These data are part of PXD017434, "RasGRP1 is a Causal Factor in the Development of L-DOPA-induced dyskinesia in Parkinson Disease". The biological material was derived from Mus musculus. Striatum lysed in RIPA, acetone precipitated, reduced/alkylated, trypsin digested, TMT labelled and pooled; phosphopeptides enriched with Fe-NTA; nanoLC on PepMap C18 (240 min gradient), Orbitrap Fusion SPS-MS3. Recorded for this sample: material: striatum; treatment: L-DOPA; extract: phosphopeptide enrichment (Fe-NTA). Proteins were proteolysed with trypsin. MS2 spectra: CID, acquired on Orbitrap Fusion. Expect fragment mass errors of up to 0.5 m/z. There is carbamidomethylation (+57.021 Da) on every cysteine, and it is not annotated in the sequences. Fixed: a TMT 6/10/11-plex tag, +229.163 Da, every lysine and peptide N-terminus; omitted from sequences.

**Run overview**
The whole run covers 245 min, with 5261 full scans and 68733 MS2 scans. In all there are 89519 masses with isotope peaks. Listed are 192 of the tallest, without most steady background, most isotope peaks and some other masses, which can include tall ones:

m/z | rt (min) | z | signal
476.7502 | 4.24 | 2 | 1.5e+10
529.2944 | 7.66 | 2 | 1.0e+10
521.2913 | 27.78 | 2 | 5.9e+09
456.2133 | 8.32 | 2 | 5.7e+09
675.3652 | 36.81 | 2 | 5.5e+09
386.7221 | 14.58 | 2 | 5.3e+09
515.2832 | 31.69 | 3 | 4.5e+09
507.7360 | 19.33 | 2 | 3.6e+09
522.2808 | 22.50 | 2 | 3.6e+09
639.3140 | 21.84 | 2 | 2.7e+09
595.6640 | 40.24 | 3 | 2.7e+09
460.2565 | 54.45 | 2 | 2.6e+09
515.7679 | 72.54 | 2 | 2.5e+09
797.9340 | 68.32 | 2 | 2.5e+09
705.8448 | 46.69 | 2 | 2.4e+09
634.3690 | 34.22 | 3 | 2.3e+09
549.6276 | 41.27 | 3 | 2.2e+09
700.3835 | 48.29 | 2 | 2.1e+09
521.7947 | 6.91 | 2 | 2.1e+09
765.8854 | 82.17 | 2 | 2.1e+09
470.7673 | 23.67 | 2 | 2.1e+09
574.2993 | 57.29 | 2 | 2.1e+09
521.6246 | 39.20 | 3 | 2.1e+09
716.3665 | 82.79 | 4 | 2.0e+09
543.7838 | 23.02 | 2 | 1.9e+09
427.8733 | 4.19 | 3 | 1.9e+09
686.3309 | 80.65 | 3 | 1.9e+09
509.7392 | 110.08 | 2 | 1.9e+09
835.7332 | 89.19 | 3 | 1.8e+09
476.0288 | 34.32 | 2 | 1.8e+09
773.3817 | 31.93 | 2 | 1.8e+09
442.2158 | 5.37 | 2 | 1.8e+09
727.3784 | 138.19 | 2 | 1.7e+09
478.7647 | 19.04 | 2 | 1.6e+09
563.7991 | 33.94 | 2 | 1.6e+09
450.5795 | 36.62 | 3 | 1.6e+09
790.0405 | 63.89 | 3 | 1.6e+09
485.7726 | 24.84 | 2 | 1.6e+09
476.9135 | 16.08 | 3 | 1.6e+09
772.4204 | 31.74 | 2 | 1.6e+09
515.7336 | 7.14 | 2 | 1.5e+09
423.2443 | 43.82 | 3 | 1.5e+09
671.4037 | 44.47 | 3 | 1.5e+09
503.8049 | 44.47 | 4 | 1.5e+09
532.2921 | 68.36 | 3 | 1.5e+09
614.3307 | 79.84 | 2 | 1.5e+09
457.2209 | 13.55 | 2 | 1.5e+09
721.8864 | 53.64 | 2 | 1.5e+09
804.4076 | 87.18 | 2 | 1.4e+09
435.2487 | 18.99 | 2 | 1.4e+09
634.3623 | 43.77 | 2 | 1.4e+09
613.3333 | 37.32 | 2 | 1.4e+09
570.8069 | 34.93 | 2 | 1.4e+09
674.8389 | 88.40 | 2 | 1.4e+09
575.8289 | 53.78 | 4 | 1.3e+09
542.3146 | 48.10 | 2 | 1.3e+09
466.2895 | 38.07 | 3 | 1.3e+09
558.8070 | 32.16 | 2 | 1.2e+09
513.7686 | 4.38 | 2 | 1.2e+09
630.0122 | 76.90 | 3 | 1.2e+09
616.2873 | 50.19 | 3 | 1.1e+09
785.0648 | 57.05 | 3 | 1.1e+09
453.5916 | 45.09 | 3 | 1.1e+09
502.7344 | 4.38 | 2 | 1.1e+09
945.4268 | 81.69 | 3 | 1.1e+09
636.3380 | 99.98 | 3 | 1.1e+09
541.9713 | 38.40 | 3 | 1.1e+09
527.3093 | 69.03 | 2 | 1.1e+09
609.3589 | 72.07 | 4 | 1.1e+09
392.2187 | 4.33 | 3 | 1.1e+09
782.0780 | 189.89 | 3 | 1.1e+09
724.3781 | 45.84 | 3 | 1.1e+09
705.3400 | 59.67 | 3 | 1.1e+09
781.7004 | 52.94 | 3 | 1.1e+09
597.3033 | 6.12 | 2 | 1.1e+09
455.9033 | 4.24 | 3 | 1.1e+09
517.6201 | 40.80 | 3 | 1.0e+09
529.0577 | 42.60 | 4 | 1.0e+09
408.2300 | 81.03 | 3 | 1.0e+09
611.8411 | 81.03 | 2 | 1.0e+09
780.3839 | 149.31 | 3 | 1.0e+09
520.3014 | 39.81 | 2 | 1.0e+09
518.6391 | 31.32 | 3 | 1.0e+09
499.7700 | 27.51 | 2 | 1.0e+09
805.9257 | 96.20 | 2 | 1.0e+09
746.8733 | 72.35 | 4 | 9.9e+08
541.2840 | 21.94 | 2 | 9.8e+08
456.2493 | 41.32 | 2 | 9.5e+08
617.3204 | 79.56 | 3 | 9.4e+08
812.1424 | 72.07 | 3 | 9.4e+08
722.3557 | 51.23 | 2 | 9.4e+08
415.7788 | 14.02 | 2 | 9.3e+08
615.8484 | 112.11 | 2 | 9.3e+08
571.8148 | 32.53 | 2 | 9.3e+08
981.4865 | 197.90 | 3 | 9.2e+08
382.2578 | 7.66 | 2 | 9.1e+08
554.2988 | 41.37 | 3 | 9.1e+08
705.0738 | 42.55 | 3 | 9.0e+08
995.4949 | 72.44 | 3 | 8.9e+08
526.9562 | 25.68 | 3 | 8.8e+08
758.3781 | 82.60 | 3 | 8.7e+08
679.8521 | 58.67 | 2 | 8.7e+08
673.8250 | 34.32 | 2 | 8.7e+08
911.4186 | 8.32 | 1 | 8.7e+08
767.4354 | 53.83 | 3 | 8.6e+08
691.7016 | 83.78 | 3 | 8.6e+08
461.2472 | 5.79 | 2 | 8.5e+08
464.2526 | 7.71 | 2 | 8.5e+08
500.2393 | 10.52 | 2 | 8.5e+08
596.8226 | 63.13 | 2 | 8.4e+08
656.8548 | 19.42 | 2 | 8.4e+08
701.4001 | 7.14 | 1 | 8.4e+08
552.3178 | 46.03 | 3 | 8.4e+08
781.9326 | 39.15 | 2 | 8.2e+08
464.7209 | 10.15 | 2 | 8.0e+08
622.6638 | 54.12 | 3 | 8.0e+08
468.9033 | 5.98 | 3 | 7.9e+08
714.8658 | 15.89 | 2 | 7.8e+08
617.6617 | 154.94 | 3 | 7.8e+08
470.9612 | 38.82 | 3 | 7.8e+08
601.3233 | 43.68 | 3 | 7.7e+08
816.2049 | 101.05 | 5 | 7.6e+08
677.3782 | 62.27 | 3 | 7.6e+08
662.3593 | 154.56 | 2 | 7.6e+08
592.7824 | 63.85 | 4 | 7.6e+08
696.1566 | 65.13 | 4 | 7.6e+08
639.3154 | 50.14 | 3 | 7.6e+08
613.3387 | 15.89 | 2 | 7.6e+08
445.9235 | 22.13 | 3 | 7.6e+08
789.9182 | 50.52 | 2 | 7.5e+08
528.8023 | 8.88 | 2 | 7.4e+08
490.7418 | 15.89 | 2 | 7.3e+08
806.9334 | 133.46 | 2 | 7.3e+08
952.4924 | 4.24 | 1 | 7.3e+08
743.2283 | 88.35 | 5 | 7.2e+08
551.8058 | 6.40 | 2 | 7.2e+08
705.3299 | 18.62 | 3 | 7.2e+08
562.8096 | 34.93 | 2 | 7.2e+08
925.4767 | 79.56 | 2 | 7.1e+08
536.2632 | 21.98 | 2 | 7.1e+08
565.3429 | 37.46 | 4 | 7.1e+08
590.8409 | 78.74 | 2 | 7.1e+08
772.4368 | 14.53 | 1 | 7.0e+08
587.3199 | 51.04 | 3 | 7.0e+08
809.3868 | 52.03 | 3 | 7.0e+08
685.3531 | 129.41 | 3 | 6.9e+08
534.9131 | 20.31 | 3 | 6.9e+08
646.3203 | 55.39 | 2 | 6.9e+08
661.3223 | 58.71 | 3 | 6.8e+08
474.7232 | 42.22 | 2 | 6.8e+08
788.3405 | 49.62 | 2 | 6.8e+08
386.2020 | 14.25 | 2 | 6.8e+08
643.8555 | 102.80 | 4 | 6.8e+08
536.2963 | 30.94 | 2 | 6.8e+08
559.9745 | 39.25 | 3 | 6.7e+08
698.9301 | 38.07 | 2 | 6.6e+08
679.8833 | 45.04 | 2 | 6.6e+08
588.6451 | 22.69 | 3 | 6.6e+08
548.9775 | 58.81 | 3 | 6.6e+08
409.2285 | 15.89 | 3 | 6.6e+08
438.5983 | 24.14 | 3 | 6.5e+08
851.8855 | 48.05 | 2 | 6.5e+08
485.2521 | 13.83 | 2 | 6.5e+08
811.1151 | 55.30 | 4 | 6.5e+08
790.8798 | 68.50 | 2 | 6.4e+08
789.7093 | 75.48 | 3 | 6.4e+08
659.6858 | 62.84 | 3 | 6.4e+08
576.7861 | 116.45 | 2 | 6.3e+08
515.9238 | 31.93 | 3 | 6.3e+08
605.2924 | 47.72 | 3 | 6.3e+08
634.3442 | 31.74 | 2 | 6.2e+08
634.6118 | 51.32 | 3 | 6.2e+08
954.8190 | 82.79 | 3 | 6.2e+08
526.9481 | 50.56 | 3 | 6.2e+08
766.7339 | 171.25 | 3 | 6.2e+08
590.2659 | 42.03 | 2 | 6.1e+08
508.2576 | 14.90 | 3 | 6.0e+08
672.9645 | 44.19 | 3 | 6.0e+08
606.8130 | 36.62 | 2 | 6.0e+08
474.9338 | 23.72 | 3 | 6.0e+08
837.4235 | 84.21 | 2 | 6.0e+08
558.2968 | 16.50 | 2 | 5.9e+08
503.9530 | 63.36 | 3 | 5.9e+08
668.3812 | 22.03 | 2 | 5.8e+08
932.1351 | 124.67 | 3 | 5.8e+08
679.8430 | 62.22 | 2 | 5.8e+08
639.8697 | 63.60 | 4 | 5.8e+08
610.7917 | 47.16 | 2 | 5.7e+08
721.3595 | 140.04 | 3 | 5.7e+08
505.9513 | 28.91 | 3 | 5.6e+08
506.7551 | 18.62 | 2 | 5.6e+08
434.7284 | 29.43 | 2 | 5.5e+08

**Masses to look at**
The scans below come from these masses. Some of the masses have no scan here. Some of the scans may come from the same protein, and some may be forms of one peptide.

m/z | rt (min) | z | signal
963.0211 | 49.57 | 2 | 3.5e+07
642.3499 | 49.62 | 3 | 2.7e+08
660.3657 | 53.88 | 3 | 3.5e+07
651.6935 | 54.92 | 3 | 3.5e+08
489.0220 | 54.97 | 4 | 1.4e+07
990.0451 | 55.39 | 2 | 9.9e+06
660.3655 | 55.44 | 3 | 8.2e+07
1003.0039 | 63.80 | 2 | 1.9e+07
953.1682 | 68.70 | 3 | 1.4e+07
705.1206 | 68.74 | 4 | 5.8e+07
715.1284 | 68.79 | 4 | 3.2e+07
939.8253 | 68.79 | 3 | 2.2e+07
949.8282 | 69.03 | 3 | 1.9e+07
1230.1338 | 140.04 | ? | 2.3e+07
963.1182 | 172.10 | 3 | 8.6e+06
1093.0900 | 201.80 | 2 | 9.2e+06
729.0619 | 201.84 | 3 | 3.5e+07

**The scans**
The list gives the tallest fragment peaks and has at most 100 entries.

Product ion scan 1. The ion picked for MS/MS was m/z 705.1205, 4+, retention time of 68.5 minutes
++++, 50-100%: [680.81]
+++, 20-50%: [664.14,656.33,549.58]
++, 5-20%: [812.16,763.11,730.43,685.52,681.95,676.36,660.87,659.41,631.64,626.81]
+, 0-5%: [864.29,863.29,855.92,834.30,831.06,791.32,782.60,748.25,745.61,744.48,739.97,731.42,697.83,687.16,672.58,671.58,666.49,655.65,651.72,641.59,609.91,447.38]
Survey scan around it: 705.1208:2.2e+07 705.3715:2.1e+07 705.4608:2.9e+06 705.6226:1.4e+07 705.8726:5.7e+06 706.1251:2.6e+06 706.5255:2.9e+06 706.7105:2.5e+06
Best candidate: SPGEAKS(+79.97)PAEAKS(+79.97)PGEAK
Posterior probability: 65%
Competing matches: S(+79.97)PGEAKSPAEAKS(+79.97)PGEAK, 30%
Too few site-determining ions to place the modification firmly.
Source protein: Neurofilament heavy polypeptide (Nefh, P19246)
Annotation under the best match: b7-H3PO4++ at 549.58; parent-H3PO4++++ at 680.81; y5 at 730.43; y5 M+1 at 731.42; y11-H3PO4++ at 763.11; b16+++ at 791.32; y11++ at 812.16

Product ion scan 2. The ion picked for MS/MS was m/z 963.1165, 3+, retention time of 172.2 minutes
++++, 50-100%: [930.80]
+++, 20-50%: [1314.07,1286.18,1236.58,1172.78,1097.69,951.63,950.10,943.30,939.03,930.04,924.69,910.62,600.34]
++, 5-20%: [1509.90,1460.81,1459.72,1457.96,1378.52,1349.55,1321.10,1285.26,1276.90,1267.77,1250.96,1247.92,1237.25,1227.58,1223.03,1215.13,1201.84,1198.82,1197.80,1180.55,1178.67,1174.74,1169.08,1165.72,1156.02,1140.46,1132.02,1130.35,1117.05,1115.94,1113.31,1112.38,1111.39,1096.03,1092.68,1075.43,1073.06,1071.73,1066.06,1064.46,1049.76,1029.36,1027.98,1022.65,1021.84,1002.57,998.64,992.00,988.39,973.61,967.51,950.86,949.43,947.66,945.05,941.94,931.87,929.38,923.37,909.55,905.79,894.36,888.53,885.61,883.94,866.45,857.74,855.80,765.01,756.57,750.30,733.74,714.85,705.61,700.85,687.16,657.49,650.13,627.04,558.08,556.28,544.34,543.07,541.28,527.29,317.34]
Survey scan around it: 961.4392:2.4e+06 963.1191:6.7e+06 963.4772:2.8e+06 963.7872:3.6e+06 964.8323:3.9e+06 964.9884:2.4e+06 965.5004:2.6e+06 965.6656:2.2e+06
Best candidate: GAASS(+79.97)TDSLDTLSN(+0.98)GPEGCVVAAVAAR isolated at M+1
Posterior probability: 70%
Source protein: Neurofilament heavy polypeptide (Nefh, P19246), if the peptide is right
Annotation: y3 at 317.34; y12++ at 600.34; y7 at 657.49; y8 at 756.57; y18++ at 894.36; parent-H3PO4+++ at 930.04; y10 at 973.61; b19++ at 1066.06; b21-H3PO4++ or b20++ at 1115.94; b25++ at 1321.10

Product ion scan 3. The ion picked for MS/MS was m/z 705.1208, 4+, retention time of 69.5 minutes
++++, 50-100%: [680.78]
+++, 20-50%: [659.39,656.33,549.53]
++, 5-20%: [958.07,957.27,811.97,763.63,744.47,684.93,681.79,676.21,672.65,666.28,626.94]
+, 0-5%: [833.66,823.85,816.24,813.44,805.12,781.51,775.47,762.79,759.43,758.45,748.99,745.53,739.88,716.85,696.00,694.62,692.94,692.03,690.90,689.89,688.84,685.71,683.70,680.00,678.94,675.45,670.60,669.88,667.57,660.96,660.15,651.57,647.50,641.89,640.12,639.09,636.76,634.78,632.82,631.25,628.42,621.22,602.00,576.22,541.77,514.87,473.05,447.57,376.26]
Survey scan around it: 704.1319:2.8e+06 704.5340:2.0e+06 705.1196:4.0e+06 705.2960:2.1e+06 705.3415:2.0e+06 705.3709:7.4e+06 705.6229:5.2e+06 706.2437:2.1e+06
Best candidate: SPGEAKS(+79.97)PGEAKS(+79.97)PAEAK
Posterior probability: 80%
Competing matches: S(+79.97)PGEAKSPGEAKS(+79.97)PAEAK, 15%
Too few site-determining ions to place the modification firmly.
Source protein: Neurofilament heavy polypeptide (Nefh, P19246)
Annotation under the best match: b7-H3PO4++ at 549.53; b13-H3PO4+++ at 659.39; parent-H3PO4++++ at 680.78; b10-H3PO4++ at 690.90; y5 at 744.47; y5 M+1 at 745.53; y11++ at 811.97

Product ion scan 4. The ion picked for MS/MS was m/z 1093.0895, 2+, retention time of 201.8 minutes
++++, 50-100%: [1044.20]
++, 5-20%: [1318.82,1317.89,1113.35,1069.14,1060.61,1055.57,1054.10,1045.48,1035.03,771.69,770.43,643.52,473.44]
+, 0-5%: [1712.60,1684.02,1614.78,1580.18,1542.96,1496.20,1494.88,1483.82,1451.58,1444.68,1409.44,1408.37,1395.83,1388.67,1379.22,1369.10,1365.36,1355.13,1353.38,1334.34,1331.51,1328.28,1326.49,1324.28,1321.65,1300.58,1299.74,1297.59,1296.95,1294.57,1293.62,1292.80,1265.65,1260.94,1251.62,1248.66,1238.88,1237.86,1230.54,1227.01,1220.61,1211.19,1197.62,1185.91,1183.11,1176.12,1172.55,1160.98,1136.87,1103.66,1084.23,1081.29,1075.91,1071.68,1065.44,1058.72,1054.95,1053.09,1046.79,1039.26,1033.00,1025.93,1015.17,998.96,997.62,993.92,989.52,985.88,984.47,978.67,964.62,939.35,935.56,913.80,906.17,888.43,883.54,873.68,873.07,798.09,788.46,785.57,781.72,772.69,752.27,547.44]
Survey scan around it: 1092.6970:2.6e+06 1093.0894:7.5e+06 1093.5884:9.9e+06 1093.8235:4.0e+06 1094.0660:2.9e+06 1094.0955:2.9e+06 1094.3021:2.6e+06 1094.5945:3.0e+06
Best candidate: IGFGPS(+79.97)PFSLTEGLPK
Posterior probability: 55%
Competing matches: IGFGPSPFS(+79.97)LTEGLPK, 40%
Too few site-determining ions to place the modification firmly.
Source protein: Neurofilament heavy polypeptide (Nefh, P19246)
Annotation under the best match: y2 at 473.44; b3 at 547.44; y4 at 643.52; b6-H3PO4 at 770.43; y6 at 873.68; parent-H3PO4++ at 1044.20; y10 at 1317.89; y10 M+1 at 1318.82; b11-H2O at 1395.83; y12-H3PO4 at 1483.82; b12 at 1542.96

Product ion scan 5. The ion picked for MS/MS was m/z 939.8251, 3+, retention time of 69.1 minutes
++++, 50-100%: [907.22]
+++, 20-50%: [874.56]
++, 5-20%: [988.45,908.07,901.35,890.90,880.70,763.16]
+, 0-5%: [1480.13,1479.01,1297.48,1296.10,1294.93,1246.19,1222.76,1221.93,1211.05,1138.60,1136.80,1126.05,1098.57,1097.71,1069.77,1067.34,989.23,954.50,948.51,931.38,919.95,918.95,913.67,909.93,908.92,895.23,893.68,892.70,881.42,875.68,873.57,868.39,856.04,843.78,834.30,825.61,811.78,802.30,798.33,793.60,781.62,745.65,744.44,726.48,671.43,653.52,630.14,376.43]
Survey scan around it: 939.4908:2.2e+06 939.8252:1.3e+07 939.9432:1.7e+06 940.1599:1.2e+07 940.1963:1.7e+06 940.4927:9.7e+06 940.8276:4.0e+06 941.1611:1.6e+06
Best candidate: S(+79.97)PGEAKSPGEAKS(+79.97)PAEAK
Posterior probability: 50%
Competing matches: SPGEAKS(+79.97)PGEAKS(+79.97)PAEAK, 45%
Too few site-determining ions to place the modification firmly.
Source protein: Neurofilament heavy polypeptide (Nefh, P19246)
Annotation under the best match: y5 at 744.44; y11-H3PO4++ at 763.16; y11++ at 811.78; parent-H3PO4+++ at 907.22; b13-H3PO4++ at 988.45; b7-H3PO4 at 1097.71; b7-H3PO4 M+1 at 1098.57

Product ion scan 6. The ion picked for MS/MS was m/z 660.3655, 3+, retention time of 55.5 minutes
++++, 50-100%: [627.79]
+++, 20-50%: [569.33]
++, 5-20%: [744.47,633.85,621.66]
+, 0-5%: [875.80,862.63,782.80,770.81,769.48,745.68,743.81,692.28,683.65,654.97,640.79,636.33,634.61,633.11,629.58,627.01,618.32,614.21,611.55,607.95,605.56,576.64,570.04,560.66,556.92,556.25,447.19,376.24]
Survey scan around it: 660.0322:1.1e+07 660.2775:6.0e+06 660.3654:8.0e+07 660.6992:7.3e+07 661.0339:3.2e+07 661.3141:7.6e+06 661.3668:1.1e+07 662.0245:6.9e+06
Best candidate: SPAEPKS(+79.97)PAEAK
Posterior probability: 98%
Source protein: Neurofilament heavy polypeptide (Nefh, P19246)
Annotation: b7-H3PO4++ at 569.33; b4 at 614.21; parent-H3PO4+++ at 627.79; y5 at 744.47

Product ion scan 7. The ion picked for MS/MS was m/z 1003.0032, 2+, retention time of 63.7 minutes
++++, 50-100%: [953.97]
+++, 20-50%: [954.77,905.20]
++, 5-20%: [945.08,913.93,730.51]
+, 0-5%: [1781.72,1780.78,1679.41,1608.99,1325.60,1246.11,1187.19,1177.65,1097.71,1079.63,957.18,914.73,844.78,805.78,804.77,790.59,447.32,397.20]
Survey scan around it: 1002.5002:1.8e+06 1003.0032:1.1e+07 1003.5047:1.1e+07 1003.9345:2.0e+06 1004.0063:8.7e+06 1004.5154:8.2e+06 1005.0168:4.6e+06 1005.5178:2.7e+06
Best candidate: S(+79.97)PGEAKS(+79.97)PGEAK
Posterior probability: 90%
Source protein: Neurofilament heavy polypeptide (Nefh, P19246)
Annotation: b1 at 397.20; y2 at 447.32; y5 at 730.51; parent-H3PO4++ at 953.97; b7-H3PO4 at 1177.65; y11 at 1608.99

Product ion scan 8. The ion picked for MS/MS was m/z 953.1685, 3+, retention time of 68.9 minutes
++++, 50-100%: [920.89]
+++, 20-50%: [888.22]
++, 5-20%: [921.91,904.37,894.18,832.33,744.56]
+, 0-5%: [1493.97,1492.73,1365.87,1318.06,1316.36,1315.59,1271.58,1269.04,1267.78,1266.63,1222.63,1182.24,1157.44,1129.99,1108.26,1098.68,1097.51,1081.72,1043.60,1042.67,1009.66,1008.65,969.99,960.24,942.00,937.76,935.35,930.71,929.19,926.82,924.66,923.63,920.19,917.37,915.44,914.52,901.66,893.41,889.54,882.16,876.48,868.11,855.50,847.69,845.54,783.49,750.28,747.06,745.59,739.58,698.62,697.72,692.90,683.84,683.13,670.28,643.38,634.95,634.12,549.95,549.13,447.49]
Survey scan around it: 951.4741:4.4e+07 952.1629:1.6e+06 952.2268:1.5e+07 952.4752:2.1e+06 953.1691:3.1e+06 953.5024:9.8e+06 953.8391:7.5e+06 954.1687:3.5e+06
Best candidate: SPGEAKS(+79.97)PAEPKS(+79.97)PAEAK
Posterior probability: 85%
Competing matches: S(+79.97)PGEAKSPAEPKS(+79.97)PAEAK, 10%
Too few site-determining ions to place the modification firmly.
Source protein: Neurofilament heavy polypeptide (Nefh, P19246)
Annotation under the best match: y5 at 744.56; y5 M+1 at 745.59; y11++ at 832.33; parent-H3PO4+++ at 920.89; b13-H3PO4++ at 1008.65; b16-H3PO4++ at 1157.44; b10 at 1492.73

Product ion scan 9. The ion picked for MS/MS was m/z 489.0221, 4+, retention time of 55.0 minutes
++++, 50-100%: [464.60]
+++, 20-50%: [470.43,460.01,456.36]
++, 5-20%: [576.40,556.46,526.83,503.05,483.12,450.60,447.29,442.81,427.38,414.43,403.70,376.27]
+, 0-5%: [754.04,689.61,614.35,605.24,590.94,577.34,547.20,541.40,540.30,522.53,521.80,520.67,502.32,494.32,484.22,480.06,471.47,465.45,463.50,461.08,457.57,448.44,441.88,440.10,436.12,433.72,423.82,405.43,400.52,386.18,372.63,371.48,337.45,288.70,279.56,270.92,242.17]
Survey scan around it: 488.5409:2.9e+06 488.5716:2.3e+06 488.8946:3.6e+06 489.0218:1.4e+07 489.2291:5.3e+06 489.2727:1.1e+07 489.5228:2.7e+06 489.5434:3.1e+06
Best candidate: SPAEAKS(+79.97)PAEAK
Posterior probability: 95%
Source protein: Neurofilament heavy polypeptide (Nefh, P19246)
Annotation: y1 at 376.27; b2 at 414.43; y2 at 447.29; y2 M+1 at 448.44; y6++ at 456.36; parent-H3PO4++++ at 464.60; b6++ at 521.80; b7-H3PO4++ at 556.46; y3 at 576.40; y3 M+1 at 577.34; b9++ at 689.61

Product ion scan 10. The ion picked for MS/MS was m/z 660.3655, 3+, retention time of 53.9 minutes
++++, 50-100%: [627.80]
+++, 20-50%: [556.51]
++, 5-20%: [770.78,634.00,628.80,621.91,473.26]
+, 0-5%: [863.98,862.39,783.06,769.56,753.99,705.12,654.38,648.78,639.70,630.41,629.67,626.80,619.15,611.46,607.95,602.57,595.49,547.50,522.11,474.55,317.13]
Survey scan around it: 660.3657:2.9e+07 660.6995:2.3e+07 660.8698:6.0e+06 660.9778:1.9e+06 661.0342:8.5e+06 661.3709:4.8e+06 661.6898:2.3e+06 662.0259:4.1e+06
Best candidate: SPAEAKS(+79.97)PAEPK
Posterior probability: 90%
Competing matches: S(+79.97)PAEAKSPAEPK, 5%
Too few site-determining ions to place the modification firmly.
Source protein: Neurofilament heavy polypeptide (Nefh, P19246)
Annotation under the best match: b1 at 317.13; y2 at 473.26; b6++ at 522.11; b7-H3PO4++ at 556.51; parent-H3PO4+++ at 627.80; b10-H3PO4++ at 705.12; y5 at 770.78; y11-H3PO4++ at 783.06

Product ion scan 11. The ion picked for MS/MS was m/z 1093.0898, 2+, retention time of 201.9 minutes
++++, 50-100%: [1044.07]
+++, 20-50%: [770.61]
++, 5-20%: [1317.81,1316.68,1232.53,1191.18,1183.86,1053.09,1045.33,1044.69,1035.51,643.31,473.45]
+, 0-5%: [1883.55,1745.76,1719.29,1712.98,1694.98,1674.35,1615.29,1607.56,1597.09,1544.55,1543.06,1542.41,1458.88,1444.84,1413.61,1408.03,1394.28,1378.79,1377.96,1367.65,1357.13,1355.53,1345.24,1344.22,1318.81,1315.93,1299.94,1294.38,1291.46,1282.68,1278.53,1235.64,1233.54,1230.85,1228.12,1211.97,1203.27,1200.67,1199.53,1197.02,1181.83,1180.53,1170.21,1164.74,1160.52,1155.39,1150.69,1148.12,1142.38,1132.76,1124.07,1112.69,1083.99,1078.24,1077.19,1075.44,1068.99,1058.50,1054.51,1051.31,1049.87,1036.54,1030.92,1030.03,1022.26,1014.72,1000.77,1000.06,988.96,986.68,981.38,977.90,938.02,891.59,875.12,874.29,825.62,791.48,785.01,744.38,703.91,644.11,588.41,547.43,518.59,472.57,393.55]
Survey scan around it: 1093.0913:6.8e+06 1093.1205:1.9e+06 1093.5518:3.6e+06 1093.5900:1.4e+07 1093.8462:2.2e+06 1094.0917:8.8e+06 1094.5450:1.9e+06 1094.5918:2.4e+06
Best candidate: IGFGPS(+79.97)PFSLTEGLPK
Posterior probability: 99%
Source protein: Neurofilament heavy polypeptide (Nefh, P19246)
Annotation: y2 at 473.45; b3 at 547.43; y4 at 643.31; y4 M+1 at 644.11; b6-H3PO4 at 770.61; y7 at 986.68; b8-H3PO4 at 1014.72; parent-H3PO4++ at 1044.07; b8 at 1112.69; b9 at 1199.53; b9 M+1 at 1200.67; y10-H2O at 1299.94; b11-H3PO4 at 1315.93; y10 at 1317.81; y10 M+1 at 1318.81; b11 at 1413.61; b12-H3PO4 at 1444.84; b14-H2O at 1694.98; b14 at 1712.98

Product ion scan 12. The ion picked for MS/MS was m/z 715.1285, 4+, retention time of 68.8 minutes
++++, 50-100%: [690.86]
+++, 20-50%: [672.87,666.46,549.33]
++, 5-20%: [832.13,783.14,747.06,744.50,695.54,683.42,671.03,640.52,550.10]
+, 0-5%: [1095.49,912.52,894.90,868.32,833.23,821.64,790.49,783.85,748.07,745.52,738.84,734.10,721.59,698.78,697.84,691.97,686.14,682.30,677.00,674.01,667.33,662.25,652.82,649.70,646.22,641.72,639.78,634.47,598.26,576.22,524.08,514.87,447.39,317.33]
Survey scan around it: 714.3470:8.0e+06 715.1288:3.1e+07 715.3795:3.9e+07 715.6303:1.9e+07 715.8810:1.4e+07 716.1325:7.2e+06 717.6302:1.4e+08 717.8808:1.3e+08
Best candidate: SPGEAKS(+79.97)PAEPKS(+79.97)PAEAK
Posterior probability: 95%
Source protein: Neurofilament heavy polypeptide (Nefh, P19246)
Annotation: y8-H3PO4++ at 634.47; b13-H3PO4+++ at 672.87; b9++ at 682.30; y8++ at 683.42; parent-H3PO4++++ at 690.86; y9-H3PO4++ at 698.78; y5 at 744.50; y5 M+1 at 745.52; b10++ at 747.06; y10++ at 783.85; y11++ at 832.13

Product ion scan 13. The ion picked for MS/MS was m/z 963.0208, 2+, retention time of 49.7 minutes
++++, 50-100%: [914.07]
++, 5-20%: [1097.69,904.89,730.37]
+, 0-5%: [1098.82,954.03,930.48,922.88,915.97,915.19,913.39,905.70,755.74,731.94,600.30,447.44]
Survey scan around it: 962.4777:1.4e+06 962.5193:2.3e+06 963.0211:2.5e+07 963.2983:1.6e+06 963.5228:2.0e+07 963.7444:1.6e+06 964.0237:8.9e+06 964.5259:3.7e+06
Best candidate: SPGEAKS(+79.97)PGEAK
Posterior probability: 85%
Source protein: Neurofilament heavy polypeptide (Nefh, P19246)
Annotation: y2 at 447.44; b4 at 600.30; y5 at 730.37; parent-H3PO4++ at 914.07; parent-H2O++ at 954.03; b7-H3PO4 at 1097.69; b7-H3PO4 M+1 at 1098.82

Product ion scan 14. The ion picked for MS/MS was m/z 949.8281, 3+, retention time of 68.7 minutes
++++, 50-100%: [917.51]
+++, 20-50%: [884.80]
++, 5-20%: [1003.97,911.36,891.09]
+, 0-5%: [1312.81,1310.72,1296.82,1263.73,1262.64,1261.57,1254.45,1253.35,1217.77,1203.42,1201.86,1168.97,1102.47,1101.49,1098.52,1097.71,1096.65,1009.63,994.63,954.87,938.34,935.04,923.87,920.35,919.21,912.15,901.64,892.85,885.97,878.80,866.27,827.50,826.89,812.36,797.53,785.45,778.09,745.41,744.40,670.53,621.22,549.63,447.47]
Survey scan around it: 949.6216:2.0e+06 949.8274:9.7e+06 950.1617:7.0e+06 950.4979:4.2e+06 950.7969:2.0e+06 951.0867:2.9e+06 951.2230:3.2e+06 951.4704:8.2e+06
Best candidate: SPGEAKS(+79.97)PSEAKS(+79.97)PAEAK
Posterior probability: 50%
Competing matches: S(+79.97)PGEAKSPSEAKS(+79.97)PAEAK, 35%
Too few site-determining ions to place the modification firmly.
Source protein: Neurofilament heavy polypeptide (Nefh, P19246)
Annotation under the best match: b7-H3PO4++ at 549.63; y5 at 744.40; y5 M+1 at 745.41; y11-H3PO4++ at 778.09; y11++ at 826.89; y6 at 911.36; parent-H3PO4+++ at 917.51; b13-H3PO4++ at 1003.97; b7-H3PO4 at 1097.71

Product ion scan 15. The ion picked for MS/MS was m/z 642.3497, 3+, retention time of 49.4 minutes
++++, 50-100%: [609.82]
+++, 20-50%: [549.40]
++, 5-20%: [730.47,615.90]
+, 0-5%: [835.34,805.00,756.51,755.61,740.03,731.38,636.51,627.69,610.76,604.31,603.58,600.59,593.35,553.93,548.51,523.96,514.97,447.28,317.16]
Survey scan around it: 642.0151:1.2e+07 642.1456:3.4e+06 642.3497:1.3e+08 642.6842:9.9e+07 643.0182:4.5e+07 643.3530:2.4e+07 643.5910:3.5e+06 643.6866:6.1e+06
Best candidate: SPGEAKS(+79.97)PGEAK
Posterior probability: 99%
Source protein: Neurofilament heavy polypeptide (Nefh, P19246)
Annotation: b7-H3PO4++ at 549.40; parent-H3PO4+++ at 609.82; parent-H2O+++ at 636.51; y5 at 730.47; y5 M+1 at 731.38; b10++ at 740.03

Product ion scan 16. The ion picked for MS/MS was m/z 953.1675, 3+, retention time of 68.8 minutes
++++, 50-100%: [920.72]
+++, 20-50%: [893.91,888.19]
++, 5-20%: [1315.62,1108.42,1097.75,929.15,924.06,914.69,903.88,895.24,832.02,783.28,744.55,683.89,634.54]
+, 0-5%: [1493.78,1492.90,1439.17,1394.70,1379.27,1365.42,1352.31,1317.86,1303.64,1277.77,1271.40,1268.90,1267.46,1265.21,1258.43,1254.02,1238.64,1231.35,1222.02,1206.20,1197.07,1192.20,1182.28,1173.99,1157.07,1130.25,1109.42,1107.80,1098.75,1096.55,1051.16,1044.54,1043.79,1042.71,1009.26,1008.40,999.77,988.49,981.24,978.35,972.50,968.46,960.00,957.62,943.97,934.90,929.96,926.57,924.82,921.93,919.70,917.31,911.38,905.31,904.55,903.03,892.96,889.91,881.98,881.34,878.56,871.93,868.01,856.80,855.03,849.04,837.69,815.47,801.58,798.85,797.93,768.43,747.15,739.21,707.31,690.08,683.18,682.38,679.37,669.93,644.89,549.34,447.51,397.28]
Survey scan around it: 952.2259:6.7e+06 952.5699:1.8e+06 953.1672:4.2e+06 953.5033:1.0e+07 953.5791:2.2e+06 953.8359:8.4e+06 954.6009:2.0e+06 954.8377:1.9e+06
The same precursor as scan 8 and at about the same time. Shared peaks include that scan's b10, y5 and y11++.
Best candidate: SPGEAKS(+79.97)PAEPKS(+79.97)PAEAK
Posterior probability: 55%
Competing matches: S(+79.97)PGEAKSPAEPKS(+79.97)PAEAK, 45%
Too few site-determining ions to place the modification firmly.
Source protein: Neurofilament heavy polypeptide (Nefh, P19246)
Annotation under the best match: y2 at 447.51; y8-H3PO4++ at 634.54; y5 at 744.55; y11-H3PO4++ or y10++ at 783.28; y11++ at 832.02; parent-H3PO4+++ at 920.72; b16++ at 1206.20; y7 at 1268.90; b10 at 1492.90; b10 M+1 at 1493.78

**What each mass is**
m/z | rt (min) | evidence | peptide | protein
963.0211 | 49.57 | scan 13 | SPGEAKS(+79.97)PGEAK | Nefh
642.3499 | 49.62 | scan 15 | SPGEAKS(+79.97)PGEAK | Nefh
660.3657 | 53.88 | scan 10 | SPAEAKS(+79.97)PAEPK (site uncertain) | Nefh
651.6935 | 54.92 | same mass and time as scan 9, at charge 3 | SPAEAKS(+79.97)PAEAK | Nefh
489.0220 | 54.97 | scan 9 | SPAEAKS(+79.97)PAEAK | Nefh
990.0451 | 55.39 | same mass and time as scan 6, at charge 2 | SPAEPKS(+79.97)PAEAK | Nefh
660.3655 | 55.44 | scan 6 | SPAEPKS(+79.97)PAEAK | Nefh
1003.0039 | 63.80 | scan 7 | S(+79.97)PGEAKS(+79.97)PGEAK | Nefh
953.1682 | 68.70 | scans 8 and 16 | SPGEAKS(+79.97)PAEPKS(+79.97)PAEAK (site uncertain) | Nefh
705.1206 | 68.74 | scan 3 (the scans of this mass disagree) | SPGEAKS(+79.97)PGEAKS(+79.97)PAEAK (site uncertain) | Nefh
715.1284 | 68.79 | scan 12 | SPGEAKS(+79.97)PAEPKS(+79.97)PAEAK | Nefh
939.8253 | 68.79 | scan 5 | S(+79.97)PGEAKSPGEAKS(+79.97)PAEAK (site uncertain) | Nefh
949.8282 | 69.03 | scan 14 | SPGEAKS(+79.97)PSEAKS(+79.97)PAEAK (site uncertain) | Nefh
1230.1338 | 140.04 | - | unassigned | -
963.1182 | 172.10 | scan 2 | GAASS(+79.97)TDSLDTLSN(+0.98)GPEGCVVAAVAAR isolated at M+1 (uncertain) | Nefh, if the peptide is right
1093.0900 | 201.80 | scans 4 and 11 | IGFGPS(+79.97)PFSLTEGLPK | Nefh
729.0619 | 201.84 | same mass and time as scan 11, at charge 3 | IGFGPS(+79.97)PFSLTEGLPK | Nefh

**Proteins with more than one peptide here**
- Scans 1, 3, 4, 5, 6, 7, 8, 9, 10, 11, 12, 13, 14, 15 and 16: 9 peptides of Neurofilament heavy polypeptide (Nefh, P19246). These scans cover residues 411-426, 523-546, 565-582, 589-612 and 679-696 of its 1090 residues. Scan 2 may belong here too.